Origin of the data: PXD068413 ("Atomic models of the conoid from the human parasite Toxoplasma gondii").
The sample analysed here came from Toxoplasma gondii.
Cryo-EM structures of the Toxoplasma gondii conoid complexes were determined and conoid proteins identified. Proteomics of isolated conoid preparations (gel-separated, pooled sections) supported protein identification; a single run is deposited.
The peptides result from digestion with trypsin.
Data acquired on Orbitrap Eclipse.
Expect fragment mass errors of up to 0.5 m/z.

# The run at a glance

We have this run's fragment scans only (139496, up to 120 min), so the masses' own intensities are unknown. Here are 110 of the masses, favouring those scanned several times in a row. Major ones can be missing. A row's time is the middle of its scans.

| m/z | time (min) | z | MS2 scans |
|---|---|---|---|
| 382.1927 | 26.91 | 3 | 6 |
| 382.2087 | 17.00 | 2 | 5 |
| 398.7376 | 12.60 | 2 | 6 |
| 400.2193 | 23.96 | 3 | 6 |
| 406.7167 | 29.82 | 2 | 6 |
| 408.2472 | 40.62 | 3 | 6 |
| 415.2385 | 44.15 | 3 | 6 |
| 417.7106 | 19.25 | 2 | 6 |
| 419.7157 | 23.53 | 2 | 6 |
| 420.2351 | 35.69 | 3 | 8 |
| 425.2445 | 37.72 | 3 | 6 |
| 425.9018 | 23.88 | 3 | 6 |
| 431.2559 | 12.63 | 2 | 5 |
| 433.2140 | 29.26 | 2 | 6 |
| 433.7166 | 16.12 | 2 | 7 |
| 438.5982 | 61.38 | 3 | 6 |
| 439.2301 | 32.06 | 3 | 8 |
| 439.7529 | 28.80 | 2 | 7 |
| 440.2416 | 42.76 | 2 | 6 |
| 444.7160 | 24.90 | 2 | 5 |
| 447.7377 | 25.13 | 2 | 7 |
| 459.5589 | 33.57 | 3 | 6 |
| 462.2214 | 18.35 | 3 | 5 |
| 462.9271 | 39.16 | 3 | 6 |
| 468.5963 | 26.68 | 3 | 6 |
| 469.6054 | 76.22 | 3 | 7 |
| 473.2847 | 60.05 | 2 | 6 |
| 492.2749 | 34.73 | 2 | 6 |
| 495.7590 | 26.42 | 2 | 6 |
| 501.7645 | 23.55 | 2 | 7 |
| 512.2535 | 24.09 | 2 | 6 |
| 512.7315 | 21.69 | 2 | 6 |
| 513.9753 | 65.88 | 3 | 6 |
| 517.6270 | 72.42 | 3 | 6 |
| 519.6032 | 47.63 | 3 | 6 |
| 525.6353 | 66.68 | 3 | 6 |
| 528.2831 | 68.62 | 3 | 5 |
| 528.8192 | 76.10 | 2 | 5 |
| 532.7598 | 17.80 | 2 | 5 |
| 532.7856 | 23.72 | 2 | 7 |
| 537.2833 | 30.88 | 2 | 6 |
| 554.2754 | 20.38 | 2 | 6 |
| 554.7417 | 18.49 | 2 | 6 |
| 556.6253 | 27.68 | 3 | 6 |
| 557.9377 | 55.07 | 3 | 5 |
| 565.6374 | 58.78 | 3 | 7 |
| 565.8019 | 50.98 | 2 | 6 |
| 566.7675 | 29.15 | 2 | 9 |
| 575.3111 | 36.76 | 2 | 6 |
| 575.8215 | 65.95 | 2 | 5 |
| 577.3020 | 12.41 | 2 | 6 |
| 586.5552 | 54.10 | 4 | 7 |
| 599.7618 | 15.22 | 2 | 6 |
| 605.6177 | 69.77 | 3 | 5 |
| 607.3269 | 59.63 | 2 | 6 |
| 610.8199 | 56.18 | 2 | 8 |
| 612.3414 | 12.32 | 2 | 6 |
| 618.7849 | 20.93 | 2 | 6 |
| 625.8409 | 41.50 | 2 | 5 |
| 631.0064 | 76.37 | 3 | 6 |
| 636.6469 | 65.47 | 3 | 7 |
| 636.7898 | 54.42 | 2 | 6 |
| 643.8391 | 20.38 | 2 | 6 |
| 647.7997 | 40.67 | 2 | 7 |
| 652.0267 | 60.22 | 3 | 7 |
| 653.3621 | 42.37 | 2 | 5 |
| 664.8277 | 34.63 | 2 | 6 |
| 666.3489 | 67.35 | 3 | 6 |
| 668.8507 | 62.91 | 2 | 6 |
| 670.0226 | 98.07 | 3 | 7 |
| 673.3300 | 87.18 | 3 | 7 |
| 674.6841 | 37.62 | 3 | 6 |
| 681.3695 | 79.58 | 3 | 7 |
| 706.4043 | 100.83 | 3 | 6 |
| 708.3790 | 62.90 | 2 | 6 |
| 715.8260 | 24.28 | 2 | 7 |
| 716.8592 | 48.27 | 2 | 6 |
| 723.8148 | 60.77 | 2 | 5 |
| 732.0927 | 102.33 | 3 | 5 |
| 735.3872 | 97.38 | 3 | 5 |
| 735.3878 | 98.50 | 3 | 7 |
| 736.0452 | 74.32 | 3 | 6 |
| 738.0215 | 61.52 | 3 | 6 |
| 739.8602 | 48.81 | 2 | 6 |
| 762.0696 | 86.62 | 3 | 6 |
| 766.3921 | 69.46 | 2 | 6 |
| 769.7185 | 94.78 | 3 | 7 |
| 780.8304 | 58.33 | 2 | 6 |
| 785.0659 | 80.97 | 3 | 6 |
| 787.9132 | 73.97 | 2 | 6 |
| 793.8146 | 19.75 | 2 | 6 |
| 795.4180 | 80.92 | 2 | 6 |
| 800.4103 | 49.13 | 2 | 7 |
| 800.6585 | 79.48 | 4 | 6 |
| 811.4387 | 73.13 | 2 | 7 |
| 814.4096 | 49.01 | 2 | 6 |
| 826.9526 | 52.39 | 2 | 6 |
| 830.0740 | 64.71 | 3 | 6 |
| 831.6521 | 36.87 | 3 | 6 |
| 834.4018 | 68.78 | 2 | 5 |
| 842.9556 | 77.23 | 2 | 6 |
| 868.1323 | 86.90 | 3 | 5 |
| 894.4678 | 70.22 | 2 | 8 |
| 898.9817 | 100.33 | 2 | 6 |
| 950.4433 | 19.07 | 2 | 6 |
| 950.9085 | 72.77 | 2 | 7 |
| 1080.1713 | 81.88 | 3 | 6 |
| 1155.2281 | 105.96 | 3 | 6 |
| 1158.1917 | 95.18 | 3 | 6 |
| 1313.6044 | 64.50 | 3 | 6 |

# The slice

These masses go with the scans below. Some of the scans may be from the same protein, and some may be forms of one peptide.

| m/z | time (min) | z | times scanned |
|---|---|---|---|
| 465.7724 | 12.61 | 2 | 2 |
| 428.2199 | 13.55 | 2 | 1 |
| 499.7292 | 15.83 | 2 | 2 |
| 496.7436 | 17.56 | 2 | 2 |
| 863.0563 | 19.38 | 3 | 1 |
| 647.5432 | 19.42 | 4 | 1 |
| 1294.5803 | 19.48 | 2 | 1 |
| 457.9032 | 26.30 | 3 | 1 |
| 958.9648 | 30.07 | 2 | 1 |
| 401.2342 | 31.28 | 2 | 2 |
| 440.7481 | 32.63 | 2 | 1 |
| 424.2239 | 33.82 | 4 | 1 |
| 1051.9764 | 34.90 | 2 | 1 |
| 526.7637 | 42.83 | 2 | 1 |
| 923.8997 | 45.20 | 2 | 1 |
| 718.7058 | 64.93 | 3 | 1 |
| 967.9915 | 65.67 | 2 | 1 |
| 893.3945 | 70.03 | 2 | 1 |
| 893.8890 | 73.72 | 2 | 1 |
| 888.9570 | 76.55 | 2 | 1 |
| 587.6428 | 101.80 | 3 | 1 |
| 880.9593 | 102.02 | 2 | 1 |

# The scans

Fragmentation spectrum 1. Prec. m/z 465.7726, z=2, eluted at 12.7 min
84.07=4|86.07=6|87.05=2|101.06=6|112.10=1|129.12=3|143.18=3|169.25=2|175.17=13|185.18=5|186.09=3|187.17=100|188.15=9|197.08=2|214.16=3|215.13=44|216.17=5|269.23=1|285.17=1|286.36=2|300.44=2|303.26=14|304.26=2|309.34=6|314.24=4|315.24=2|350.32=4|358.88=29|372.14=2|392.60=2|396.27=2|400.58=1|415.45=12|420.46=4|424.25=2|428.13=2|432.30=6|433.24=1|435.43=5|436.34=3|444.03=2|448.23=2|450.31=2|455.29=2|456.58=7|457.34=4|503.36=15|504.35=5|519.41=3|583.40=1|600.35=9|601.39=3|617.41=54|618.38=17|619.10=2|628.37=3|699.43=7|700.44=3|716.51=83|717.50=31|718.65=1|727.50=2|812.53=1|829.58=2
Peak labels:
175.17 y1+
303.26 y2+
432.30 y3+
503.36 y4+
617.41 y5+
309.34 y5++
716.51 y6+
358.88 y6++
829.58 y7+
415.45 y7++
215.13 b2+
314.24 b3+
628.37 b6+
699.43 y6-NH3+
187.17 a2+
600.35 y5-NH3+ or a6+
86.07 imm. L/I
433.24 y3+ isotope
504.35 y4+ isotope
618.38 y5+ isotope
700.44 y6-NH3+ isotope
717.50 y6+ isotope
Rank 1: TLVNAEKR 0.99

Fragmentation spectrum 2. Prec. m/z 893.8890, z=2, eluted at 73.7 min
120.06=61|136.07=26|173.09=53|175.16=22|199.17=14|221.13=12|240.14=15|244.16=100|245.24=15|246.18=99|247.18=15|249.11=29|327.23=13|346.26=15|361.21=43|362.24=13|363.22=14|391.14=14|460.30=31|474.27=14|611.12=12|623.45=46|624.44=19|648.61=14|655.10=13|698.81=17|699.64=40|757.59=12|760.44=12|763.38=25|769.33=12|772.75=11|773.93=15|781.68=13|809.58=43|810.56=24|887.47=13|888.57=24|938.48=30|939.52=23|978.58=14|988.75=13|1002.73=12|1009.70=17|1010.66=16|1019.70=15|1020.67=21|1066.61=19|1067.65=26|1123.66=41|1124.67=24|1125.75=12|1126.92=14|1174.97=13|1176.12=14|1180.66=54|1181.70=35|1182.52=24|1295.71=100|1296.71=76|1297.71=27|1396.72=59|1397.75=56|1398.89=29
Peak labels:
175.16 y1+
246.18 y2+
361.21 y3+
460.30 y4+
623.45 y5+
809.58 y6+
938.48 y7+
1009.70 y8+
1066.61 y9+
1123.66 y10+
1180.66 y11+
1295.71 y12+
648.61 y12++
1396.72 y13+
698.81 y13++
173.09 b2+
244.16 b3+
391.14 b4+
978.58 b11+
474.27 b5-H2O+
760.44 b9-H2O+
363.22 a4+
120.06 imm. F
136.07 imm. Y
362.24 y3+ isotope
624.44 y5+ isotope
810.56 y6+ isotope
1124.67 y10+ isotope
1181.70 y11+ isotope
1296.71 y12+ isotope
1397.75 y13+ isotope
Rank 1: DGAFTN(+0.98)GGGAEWYVDAR 0.90

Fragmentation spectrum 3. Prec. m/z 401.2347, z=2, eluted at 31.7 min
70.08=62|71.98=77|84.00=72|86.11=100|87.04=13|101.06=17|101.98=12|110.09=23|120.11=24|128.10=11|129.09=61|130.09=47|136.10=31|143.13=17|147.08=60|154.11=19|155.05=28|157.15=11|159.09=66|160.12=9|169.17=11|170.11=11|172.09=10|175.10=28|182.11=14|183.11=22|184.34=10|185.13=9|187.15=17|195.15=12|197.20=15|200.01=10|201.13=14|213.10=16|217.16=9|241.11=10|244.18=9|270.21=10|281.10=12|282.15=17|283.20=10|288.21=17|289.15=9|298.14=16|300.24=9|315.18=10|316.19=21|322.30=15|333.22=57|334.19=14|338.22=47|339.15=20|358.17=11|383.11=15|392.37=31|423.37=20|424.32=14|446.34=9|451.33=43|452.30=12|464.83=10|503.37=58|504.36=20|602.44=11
Peak labels:
147.08 y1+
333.22 y2+
446.34 y3+
503.37 y4+
602.44 y5+
200.01 b2+
129.09 y1-H2O+
315.18 y2-H2O+
182.11 b2-H2O+
183.11 b2-NH3+
281.10 b3-H2O+
282.15 b3-NH3+
338.22 b4-H2O+
451.33 b5-H2O+
101.06 a1+
172.09 a2+
392.37 p-H2O++
71.98 imm. V
86.11 imm. L/I
159.09 imm. W
504.36 y4+ isotope
Rank 1: QAVGIWK 0.90

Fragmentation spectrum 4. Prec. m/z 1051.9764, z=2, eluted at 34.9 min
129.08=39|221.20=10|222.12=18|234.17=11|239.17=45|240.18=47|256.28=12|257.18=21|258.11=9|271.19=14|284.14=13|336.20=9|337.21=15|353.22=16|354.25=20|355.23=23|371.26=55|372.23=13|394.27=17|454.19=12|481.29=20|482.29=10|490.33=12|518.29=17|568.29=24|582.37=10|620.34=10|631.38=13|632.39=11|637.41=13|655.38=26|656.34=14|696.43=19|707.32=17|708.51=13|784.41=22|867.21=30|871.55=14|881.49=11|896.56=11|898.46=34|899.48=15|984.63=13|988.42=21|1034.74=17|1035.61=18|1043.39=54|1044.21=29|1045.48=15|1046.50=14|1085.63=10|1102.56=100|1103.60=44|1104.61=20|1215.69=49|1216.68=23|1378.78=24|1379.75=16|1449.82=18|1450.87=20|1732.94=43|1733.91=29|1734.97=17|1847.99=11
Peak labels:
234.17 y2+
394.27 y3+
481.29 y4+
568.29 y5+
655.38 y6+
784.41 y7+
898.46 y8+
1045.48 y9+
1102.56 y10+
1215.69 y11+
1378.78 y12+
1449.82 y13+
1732.94 y16+
867.21 y16++
257.18 b2+
371.26 b3+
881.49 y8-NH3+
239.17 b2-H2O+
240.18 b2-NH3+
353.22 b3-H2O+
354.25 b3-NH3+
637.41 b6-NH3+
707.32 b7-H2O+
871.55 b8-NH3+
984.63 b9-NH3+
1043.39 p-H2O++
372.23 b3+ isotope
656.34 y6+ isotope
899.48 y8+ isotope
1103.60 y10+ isotope
1216.68 y11+ isotope
1379.75 y12+ isotope
1450.87 y13+ isotope
1733.91 y16+ isotope
Rank 1: QKNPGEAYIGFNESSSC(+57.02)SK 0.99

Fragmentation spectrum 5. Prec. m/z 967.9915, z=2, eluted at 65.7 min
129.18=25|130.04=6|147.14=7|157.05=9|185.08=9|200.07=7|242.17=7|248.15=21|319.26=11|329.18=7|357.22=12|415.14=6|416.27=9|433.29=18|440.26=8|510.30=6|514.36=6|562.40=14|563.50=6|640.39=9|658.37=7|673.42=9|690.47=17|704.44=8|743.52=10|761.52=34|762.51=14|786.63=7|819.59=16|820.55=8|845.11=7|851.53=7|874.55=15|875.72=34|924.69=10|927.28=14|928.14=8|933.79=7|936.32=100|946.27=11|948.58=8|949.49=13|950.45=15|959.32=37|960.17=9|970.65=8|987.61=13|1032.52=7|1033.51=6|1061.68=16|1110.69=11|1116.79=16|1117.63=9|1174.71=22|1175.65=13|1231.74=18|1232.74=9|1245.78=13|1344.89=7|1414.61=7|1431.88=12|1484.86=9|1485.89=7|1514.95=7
Peak labels:
147.14 y1+
248.15 y2+
319.26 y3+
433.29 y4+
562.40 y5+
690.47 y6+
761.52 y7+
874.55 y8+
987.61 y9+
1116.79 y10+
1231.74 y11+
1344.89 y12+
1431.88 y13+
242.17 b2+
357.22 b3+
704.44 b6+
819.59 b7+
948.58 b8+
1061.68 b9+
1174.71 b10+
1245.78 b11+
129.18 y1-H2O+
416.27 y4-NH3+
743.52 y7-H2O+
970.65 y9-NH3+
1484.86 b13-H2O+
329.18 a3+
959.32 p-H2O++
762.51 y7+ isotope
820.55 b7+ isotope
1117.63 y10+ isotope
1175.65 b10+ isotope
1232.74 y11+ isotope
Rank 1: KLDM(+15.99)SLDELIAQENATK 0.99

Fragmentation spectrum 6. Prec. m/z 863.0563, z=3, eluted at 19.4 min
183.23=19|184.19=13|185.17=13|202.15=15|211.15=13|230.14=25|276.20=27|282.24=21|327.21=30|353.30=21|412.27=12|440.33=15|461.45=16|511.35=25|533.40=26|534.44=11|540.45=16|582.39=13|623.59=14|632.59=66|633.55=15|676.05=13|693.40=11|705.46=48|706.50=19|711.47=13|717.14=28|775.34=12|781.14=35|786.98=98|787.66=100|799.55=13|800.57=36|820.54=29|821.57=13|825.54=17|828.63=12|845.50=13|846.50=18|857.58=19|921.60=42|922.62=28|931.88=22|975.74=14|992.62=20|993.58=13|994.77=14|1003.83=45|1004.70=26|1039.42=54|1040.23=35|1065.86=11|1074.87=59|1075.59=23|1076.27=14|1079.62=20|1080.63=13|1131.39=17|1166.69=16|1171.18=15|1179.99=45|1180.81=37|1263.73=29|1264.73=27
Peak labels:
276.20 y2+
533.40 y4+
705.46 y6+
353.30 y6++
820.54 y7+
921.60 y8+
461.45 y8++
992.62 y9+
1079.62 y10+
540.45 y10++
1166.69 y11+
1263.73 y12+
632.59 y12++
676.05 y13++
1003.83 y20++
1039.42 y21++
693.40 y21+++
1074.87 y22++
1131.39 y23++
1179.99 y24++
786.98 y24+++
230.14 b2+
327.21 b3+
440.33 b4+
511.35 b5+
582.39 b6+
711.47 b15++
845.50 b9-H2O+
846.50 b9-NH3+
202.15 a2+
412.27 a4+
534.44 y4+ isotope
706.50 y6+ isotope
821.57 y7+ isotope
922.62 y8+ isotope
1080.63 y10+ isotope
1264.73 y12+ isotope
Rank 1: NDPLAAGSHSAESSPSSATDGDKETR 0.99

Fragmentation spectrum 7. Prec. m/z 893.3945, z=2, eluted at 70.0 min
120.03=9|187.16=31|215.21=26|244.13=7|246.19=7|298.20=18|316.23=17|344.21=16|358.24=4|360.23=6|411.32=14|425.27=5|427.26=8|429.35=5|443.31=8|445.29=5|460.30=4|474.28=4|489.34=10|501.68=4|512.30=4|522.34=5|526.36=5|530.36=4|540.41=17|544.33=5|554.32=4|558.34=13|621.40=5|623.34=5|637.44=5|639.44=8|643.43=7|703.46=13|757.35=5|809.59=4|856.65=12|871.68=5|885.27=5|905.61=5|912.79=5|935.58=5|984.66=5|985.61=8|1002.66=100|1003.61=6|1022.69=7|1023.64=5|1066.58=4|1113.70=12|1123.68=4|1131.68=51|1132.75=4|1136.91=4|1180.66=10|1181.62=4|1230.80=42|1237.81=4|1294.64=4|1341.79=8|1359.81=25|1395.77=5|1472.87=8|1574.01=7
Relative to scan 2, this peptide measures about 0.99 Da lighter. Recurring here: scan 2's b3+, y2+, y4+, y5+, y6+, y9+, y10+ and y11+.
Peak labels:
246.19 y2+
460.30 y4+
623.34 y5+
809.59 y6+
1066.58 y9+
1123.68 y10+
1180.66 y11+
1294.64 y12+
1395.77 y13+
244.13 b3+
344.21 y3-NH3+
443.31 y4-NH3+
474.28 b5-H2O+
703.46 b8-NH3+
120.03 imm. F
1181.62 y11+ isotope
Rank 1: DGAFTNGGGAEWYVDAR 0.90

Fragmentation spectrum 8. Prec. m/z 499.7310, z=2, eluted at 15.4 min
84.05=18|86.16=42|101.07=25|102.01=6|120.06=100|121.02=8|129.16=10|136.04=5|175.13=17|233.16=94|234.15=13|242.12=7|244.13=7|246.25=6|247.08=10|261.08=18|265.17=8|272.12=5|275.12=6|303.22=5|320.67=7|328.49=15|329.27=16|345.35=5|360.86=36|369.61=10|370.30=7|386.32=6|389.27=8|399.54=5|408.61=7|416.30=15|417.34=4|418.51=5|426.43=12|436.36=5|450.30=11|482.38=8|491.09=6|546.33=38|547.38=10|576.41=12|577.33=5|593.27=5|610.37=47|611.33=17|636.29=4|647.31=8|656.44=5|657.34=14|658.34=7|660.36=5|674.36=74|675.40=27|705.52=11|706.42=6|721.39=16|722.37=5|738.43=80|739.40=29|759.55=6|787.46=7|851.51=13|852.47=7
Peak labels:
175.13 y1+
303.22 y2+
450.30 y3+
610.37 y4+
738.43 y5+
851.51 y6+
426.43 y6++
389.27 b3+
593.27 y4-NH3+
721.39 y5-NH3+
233.16 a2+
86.16 imm. L/I
611.33 y4+ isotope
722.37 y5-NH3+ isotope
739.40 y5+ isotope
852.47 y6+ isotope
Rank 1: FLQC(+57.02)M(+15.99)QR 0.99

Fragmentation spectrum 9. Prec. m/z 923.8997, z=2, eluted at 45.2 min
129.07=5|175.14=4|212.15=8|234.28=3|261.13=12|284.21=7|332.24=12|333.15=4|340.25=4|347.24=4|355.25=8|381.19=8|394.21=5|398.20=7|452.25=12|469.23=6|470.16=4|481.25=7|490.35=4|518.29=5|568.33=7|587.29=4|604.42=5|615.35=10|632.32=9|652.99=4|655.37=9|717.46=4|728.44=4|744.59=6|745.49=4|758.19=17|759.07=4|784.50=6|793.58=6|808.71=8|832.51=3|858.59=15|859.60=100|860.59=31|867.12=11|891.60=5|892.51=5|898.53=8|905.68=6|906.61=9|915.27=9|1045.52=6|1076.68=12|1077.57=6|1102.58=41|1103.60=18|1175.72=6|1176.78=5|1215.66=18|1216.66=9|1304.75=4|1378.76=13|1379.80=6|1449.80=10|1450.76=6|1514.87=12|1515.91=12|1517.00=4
Compared with scan 4, this peptide measures about 256.15 Da lighter. The peaks in common include that scan's y5+, y6+, y8+, y10+, y11+, y12+, y13+ and y16++.
Peak labels:
234.28 y2+
394.21 y3+
481.25 y4+
568.33 y5+
655.37 y6+
898.53 y8+
1102.58 y10+
1215.66 y11+
1378.76 y12+
1449.80 y13+
867.12 y16++
212.15 b2+
398.20 b4+
469.23 b5+
632.32 b6+
745.49 b7+
381.19 b4-NH3+
452.25 b5-NH3+
615.35 b6-NH3+
728.44 b7-NH3+
1175.72 b11-NH3+
604.42 a6+
717.46 a7+
915.27 p-H2O++
1103.60 y10+ isotope
1176.78 b11-NH3+ isotope
1216.66 y11+ isotope
1379.80 y12+ isotope
1450.76 y13+ isotope
Rank 1: NPGEAYIGFNESSSC(+57.02)SK 0.99

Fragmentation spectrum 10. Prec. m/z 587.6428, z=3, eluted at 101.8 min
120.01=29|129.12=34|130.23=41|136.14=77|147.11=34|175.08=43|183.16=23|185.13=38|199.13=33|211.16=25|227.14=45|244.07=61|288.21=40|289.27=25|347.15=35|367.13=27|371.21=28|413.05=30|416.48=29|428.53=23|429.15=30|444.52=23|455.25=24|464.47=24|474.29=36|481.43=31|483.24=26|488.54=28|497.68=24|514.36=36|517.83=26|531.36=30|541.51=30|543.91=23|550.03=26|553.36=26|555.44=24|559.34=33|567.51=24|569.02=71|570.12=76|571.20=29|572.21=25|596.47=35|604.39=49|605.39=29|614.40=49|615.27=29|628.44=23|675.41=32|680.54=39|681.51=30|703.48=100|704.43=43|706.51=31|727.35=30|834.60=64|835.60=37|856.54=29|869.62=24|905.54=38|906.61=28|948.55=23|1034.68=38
Peak labels:
147.11 y1+
347.15 y3+
604.39 y5+
703.48 y6+
834.60 y7+
905.54 y8+
1034.68 y9+
517.83 y9++
614.40 b7+
727.35 b8+
856.54 b9+
429.15 b9++
464.47 b10++
444.52 y8-H2O++
483.24 b6-H2O+
129.12 a2+ or y1-H2O+
704.43 y6+ isotope
835.60 y7+ isotope
906.61 y8+ isotope
Rank 1: VGAGESLIEAMVEQSLK 0.99

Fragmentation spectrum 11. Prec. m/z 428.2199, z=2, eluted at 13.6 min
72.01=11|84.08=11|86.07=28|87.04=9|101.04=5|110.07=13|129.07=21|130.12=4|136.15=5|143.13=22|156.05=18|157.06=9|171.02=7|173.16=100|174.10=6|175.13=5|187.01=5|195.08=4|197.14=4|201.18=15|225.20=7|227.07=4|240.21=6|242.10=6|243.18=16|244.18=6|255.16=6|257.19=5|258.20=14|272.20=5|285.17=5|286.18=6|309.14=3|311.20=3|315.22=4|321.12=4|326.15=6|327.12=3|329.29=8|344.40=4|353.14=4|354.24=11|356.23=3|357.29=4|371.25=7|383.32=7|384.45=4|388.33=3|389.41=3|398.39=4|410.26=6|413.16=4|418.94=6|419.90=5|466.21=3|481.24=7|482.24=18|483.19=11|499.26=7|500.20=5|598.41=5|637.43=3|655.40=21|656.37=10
Peak labels:
156.05 y1+
243.18 y2+
371.25 y3+
499.26 y4+
598.41 y5+
655.40 y6+
201.18 b2+
258.20 b3+
357.29 b4+
354.24 y3-NH3+
481.24 y4-H2O+
482.24 y4-NH3+
637.43 y6-H2O+
240.21 b3-H2O+
173.16 a2+
329.29 a4+
72.01 imm. V
86.07 imm. L/I
110.07 imm. H
656.37 y6+ isotope
Rank 1: SLGVQQSH 0.99

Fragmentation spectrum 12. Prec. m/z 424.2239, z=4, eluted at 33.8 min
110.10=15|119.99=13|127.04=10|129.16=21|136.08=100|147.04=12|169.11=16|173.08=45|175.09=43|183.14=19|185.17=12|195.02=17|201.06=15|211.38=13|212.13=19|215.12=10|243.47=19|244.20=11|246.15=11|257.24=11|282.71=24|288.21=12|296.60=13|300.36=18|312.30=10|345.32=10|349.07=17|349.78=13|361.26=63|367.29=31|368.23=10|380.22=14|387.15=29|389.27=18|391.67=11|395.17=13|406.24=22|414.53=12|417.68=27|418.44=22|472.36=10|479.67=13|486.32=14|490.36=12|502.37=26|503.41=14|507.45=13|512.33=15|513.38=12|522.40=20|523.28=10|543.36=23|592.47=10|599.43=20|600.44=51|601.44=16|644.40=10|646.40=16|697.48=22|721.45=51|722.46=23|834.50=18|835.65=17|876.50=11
Peak labels:
175.09 y1+
389.27 y3+
486.32 y4+
543.36 y5+
600.44 y6+
697.48 y7+
592.47 b5+
721.45 b6+
361.26 b6++
834.50 b7+
129.16 a1+
110.10 imm. H
136.08 imm. Y
601.44 y6+ isotope
722.46 b6+ isotope
Rank 1: RHQGIELYPGGPVDR 0.99

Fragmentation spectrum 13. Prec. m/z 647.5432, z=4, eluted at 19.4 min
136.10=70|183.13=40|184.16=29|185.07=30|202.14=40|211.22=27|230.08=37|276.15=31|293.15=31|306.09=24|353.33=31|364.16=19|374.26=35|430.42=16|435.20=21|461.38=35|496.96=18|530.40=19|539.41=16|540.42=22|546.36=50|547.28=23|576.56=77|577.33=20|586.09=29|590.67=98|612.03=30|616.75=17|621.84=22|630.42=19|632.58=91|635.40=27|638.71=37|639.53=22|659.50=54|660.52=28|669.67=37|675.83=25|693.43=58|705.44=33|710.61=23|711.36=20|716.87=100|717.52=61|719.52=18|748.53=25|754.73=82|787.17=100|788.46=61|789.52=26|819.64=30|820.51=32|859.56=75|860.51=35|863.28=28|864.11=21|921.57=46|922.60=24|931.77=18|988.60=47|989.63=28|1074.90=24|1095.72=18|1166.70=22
Same neutral mass as scan 6, in a different charge state and at about the same time. Recurring here: scan 6's y8++, y10++, y11+, y12++, y13++, y21+++, y22++ and y24+++.
Peak labels:
276.15 y2+
705.44 y6+
353.33 y6++
820.51 y7+
921.57 y8+
461.38 y8++
496.96 y9++
540.42 y10++
1166.70 y11+
632.58 y12++
675.83 y13++
719.52 y14++
819.64 y16++
931.77 y18++
669.67 y20+++
693.43 y21+++
1074.90 y22++
716.87 y22+++
787.17 y24+++
230.08 b2+
630.42 y5-H2O+
202.14 a2+
754.73 y23+++ or b16++
863.28 y17++ or b9+
922.60 y8+ isotope
Rank 1: NDPLAAGSHSAESSPSSATDGDKETR 0.99

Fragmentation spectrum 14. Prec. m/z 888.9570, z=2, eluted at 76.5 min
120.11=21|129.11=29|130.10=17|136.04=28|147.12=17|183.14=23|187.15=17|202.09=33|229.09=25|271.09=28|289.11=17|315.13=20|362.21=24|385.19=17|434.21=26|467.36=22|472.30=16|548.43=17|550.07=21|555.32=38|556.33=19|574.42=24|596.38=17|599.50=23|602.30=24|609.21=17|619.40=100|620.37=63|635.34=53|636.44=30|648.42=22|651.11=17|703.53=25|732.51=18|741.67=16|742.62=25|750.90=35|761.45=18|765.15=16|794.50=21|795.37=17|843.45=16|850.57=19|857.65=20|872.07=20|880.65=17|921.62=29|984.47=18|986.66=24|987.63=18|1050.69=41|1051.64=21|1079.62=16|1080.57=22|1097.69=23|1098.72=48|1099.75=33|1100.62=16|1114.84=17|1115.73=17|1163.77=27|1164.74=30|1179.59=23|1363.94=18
Compared with scan 10, the neutral mass is about 15.99 Da heavier. Recurring here: scan 10's y1+ and y6+. Shifted by that mass: that scan's y7+ to 850.57, y8+ to 921.62, y9+ to 1050.69.
Peak labels:
147.12 y1+
703.53 y6+
850.57 y7+
921.62 y8+
1050.69 y9+
1163.77 y10+
1363.94 y12+
596.38 b7-H2O+
129.11 a2+ or y1-H2O+
1051.64 y9+ isotope
Rank 1: VGAGESLIEAM(+15.99)VEQSLK 0.90

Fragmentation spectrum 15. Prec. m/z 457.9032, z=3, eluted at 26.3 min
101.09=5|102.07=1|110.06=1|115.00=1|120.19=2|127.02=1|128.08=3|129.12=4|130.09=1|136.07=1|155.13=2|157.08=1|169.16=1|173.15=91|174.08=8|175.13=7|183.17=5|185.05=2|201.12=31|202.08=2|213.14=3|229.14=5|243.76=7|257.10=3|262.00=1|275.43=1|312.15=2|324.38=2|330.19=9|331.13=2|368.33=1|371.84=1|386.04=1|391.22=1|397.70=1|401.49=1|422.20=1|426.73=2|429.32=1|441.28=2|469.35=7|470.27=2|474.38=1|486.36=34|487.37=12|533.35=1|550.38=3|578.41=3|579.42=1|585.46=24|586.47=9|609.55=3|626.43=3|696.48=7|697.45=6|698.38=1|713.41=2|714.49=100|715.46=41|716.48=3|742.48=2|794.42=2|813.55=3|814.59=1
Peak labels: none
Rank 1: no peptide assigned

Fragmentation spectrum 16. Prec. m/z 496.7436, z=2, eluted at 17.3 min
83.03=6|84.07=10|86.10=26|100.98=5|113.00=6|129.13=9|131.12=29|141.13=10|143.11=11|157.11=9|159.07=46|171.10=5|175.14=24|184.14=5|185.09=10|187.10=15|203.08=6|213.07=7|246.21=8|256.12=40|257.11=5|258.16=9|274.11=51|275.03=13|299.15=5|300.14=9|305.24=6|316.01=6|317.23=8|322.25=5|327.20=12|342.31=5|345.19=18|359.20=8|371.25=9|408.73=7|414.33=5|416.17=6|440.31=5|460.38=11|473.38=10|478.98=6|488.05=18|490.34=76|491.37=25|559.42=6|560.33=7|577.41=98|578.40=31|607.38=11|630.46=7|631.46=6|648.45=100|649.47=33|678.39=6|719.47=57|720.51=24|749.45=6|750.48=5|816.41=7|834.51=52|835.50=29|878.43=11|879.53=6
Peak labels:
175.14 y1+
322.25 y2+
490.34 y4+
577.41 y5+
648.45 y6+
719.47 y7+
834.51 y8+
159.07 b2+
274.11 b3+
345.19 b4+
416.17 b5+
157.11 y1-H2O+
305.24 y2-NH3+
473.38 y4-NH3+
559.42 y5-H2O+
560.33 y5-NH3+
630.46 y6-H2O+
816.41 y8-H2O+
141.13 b2-H2O+
256.12 b3-H2O+
327.20 b4-H2O+
131.12 a2+
246.21 a3+
317.23 a4+
488.05 p-H2O++
491.37 y4+ isotope
578.40 y5+ isotope
649.47 y6+ isotope
720.51 y7+ isotope
835.50 y8+ isotope
Rank 1: ASDAASPAFR 0.99

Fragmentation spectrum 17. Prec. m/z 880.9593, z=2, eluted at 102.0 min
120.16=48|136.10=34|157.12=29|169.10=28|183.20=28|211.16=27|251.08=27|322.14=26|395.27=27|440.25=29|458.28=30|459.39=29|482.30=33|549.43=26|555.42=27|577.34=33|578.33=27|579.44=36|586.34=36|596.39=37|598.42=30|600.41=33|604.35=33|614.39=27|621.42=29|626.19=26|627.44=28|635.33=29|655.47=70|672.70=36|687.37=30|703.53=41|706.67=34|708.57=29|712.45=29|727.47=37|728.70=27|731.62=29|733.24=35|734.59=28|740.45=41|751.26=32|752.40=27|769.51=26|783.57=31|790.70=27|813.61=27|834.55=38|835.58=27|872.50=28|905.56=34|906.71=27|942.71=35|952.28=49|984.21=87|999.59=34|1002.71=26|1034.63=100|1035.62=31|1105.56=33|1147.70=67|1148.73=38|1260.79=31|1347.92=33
The same neutral mass as scan 10, at another charge and at about the same time. Recurring here: scan 10's b7+, b8+, y5+, y6+, y7+, y8+ and y9+.
Peak labels:
604.35 y5+
703.53 y6+
834.55 y7+
905.56 y8+
1034.63 y9+
1147.70 y10+
1260.79 y11+
1347.92 y12+
157.12 b2+
614.39 b7+
727.47 b8+
211.16 b3-NH3+
596.39 b7-H2O+
1035.62 y9+ isotope
1148.73 y10+ isotope
Rank 1: VGAGESLIEAMVEQSLK 0.99

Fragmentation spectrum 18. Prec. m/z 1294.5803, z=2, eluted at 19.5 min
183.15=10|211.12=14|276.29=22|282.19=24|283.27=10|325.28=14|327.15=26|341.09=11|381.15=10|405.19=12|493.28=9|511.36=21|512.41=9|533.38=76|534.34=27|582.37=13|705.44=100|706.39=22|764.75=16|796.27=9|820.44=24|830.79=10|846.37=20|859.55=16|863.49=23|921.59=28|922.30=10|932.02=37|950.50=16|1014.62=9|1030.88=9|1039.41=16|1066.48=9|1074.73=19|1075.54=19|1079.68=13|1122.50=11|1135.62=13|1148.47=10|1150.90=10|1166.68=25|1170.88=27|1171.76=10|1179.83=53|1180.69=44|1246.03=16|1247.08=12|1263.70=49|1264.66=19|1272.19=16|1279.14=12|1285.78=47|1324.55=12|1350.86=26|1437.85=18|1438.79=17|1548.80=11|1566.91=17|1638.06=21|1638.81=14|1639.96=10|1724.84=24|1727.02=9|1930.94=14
Peak labels:
276.29 y2+
405.19 y3+
533.38 y4+
705.44 y6+
820.44 y7+
921.59 y8+
1079.68 y10+
1166.68 y11+
1263.70 y12+
1350.86 y13+
1437.85 y14+
1566.91 y15+
1724.84 y17+
1074.73 y22++
1179.83 y24++
327.15 b3+
511.36 b5+
582.37 b6+
863.49 b9+
950.50 b10+
1324.55 b14+
1548.80 y15-H2O+
1930.94 y19-H2O+
493.28 b5-H2O+
846.37 b9-NH3+
1638.81 a18+
512.41 b5+ isotope
534.34 y4+ isotope
706.39 y6+ isotope
1264.66 y12+ isotope
1438.79 y14+ isotope
Rank 1: NDPLAAGSHSAESSPSSATDGDKETR picked at isotope +1 0.99

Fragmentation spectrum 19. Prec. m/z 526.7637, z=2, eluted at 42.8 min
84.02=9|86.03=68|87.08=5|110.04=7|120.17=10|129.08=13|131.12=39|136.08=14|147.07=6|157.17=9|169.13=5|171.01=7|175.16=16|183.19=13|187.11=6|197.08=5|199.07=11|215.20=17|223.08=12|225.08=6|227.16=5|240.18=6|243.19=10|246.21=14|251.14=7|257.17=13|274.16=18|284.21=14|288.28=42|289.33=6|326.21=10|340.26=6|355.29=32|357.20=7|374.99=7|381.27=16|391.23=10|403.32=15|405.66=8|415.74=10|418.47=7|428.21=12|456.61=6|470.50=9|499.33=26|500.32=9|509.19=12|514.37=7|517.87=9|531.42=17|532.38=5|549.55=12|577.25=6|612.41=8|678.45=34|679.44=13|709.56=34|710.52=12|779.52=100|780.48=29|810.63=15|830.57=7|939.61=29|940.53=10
Peak labels:
175.16 y1+
288.28 y2+
403.32 y3+
531.42 y4+
678.45 y5+
779.52 y6+
939.61 y7+
470.50 y7++
274.16 b2+
157.17 y1-H2O+
514.37 y4-NH3+
357.20 b3-H2O+
246.21 a2+
517.87 p-H2O++
120.17 imm. F
532.38 y4+ isotope
679.44 y5+ isotope
780.48 y6+ isotope
940.53 y7+ isotope
Rank 1: LC(+57.02)TFQDLR 0.99

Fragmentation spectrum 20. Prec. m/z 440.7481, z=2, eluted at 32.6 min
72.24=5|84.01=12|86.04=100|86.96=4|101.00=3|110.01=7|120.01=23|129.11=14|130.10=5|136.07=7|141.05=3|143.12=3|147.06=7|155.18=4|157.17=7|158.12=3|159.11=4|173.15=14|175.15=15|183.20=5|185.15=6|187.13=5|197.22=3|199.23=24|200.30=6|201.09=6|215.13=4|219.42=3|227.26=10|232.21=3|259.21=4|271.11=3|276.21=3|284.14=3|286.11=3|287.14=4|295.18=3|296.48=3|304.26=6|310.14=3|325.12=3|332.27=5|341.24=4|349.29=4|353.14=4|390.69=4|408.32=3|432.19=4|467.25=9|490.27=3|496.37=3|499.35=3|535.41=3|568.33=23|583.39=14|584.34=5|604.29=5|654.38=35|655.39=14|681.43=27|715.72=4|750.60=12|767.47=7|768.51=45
Peak labels:
175.15 y1+
349.29 y3+
496.37 y4+
583.39 y5+
654.38 y6+
767.47 y7+
227.26 b2+
157.17 y1-H2O+
332.27 y3-NH3+
199.23 a2+
120.01 imm. F
584.34 y5+ isotope
655.39 y6+ isotope
Rank 1: LLASFSSR 0.99

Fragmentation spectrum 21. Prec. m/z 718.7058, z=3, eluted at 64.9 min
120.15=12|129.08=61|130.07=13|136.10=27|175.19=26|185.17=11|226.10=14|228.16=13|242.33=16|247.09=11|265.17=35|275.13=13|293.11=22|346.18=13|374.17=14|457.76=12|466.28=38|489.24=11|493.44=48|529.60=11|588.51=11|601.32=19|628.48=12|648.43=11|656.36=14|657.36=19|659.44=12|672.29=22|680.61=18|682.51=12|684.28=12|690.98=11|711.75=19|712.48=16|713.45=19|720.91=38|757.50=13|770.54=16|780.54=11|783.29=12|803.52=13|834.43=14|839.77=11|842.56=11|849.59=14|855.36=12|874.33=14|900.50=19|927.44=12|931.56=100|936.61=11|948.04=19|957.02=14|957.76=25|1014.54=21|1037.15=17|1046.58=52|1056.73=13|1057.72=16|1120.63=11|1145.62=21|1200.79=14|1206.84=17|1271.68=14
Peak labels: none
Rank 1: not identified

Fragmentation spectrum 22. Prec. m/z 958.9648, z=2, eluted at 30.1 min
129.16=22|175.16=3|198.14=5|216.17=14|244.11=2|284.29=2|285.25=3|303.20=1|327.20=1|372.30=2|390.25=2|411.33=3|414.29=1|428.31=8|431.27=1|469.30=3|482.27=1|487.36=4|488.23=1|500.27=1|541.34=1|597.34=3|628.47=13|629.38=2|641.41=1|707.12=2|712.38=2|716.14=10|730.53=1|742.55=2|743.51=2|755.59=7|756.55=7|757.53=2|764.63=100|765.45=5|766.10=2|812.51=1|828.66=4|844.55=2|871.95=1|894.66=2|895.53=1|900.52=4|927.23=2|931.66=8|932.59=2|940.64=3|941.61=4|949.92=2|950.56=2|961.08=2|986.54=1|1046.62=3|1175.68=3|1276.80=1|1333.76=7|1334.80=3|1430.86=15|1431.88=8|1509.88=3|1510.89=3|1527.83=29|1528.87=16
Peak labels:
428.31 y4+
628.47 y6+
844.55 y8+
931.66 y9+
1046.62 y10+
1175.68 y11+
1333.76 y13+
1430.86 y14+
716.14 y14++
1527.83 y15+
764.63 y15++
828.66 y16++
390.25 b4+
487.36 b5+
641.41 b7+
986.54 b10+
411.33 y4-NH3+
707.12 y14-H2O++
1509.88 y15-H2O+
755.59 y15-H2O++
372.30 b4-H2O+
469.30 b5-H2O+
488.23 b5+ isotope
629.38 y6+ isotope
932.59 y9+ isotope
1334.80 y13+ isotope
1431.88 y14+ isotope
1528.87 y15+ isotope
Rank 1: SSSKPPGTEDSTDSLPGVR 0.99

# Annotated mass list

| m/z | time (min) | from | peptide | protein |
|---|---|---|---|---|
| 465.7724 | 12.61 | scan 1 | TLVNAEKR | RPS15A |
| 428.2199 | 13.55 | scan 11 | SLGVQQSH | Transmembrane protein (S8GHE1) |
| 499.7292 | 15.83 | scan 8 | FLQC(+57.02)M(+15.99)QR | RPS15A |
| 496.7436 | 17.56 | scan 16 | ASDAASPAFR | Transmembrane protein (S8GHE1) |
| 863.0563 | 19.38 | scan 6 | NDPLAAGSHSAESSPSSATDGDKETR | Transmembrane protein (S8GHE1) |
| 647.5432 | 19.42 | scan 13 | NDPLAAGSHSAESSPSSATDGDKETR | Transmembrane protein (S8GHE1) |
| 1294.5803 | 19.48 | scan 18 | NDPLAAGSHSAESSPSSATDGDKETR picked at isotope +1 | Transmembrane protein (S8GHE1) |
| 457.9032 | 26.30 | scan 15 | unknown | - |
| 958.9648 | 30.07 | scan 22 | SSSKPPGTEDSTDSLPGVR | Transmembrane protein (S8GHE1) |
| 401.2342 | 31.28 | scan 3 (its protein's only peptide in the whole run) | QAVGIWK | RPL37A (rests on one peptide) |
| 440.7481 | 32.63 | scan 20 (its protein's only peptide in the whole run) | LLASFSSR | Transmembrane protein (S8F267) (rests on one peptide) |
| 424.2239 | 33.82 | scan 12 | RHQGIELYPGGPVDR | Transmembrane protein (S8GHE1) |
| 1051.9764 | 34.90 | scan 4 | QKNPGEAYIGFNESSSC(+57.02)SK | RNA recognition motif-containing protein (A0A125YMV8) |
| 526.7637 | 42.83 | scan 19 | LC(+57.02)TFQDLR | Transmembrane protein (S8GHE1) |
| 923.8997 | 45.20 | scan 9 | NPGEAYIGFNESSSC(+57.02)SK | RNA recognition motif-containing protein (A0A125YMV8) |
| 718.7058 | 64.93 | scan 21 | unknown | - |
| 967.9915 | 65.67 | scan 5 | KLDM(+15.99)SLDELIAQENATK | RNA recognition motif-containing protein (A0A125YMV8) |
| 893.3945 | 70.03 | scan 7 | DGAFTNGGGAEWYVDAR | RNA recognition motif-containing protein (A0A125YMV8) |
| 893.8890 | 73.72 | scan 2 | DGAFTN(+0.98)GGGAEWYVDAR | RNA recognition motif-containing protein (A0A125YMV8) |
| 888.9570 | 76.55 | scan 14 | VGAGESLIEAM(+15.99)VEQSLK | Transmembrane protein (S8GHE1) |
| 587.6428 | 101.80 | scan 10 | VGAGESLIEAMVEQSLK | Transmembrane protein (S8GHE1) |
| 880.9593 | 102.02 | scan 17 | VGAGESLIEAMVEQSLK | Transmembrane protein (S8GHE1) |

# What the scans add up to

- Scans 1 and 8: 2 peptides of Ribosomal protein RPS15A (RPS15A, A0A125YJX2). These scans cover residues 114-121 and 138-144 of its 231 residues.
- Scans 2, 4, 5, 7 and 9: 4 peptides of RNA recognition motif-containing protein (TGME49_305850, A0A125YMV8). These scans cover residues 12-28, 138-156 and 250-266 of its 372 residues.
- Scans 6, 10, 11, 12, 13, 14, 16, 17, 18, 19 and 22: 7 peptides of Transmembrane protein (TGME49_288710, S8GHE1). These scans cover residues 258-276, 306-322, 333-347, 426-433, 573-582, 586-611 and 654-661 of its 661 residues.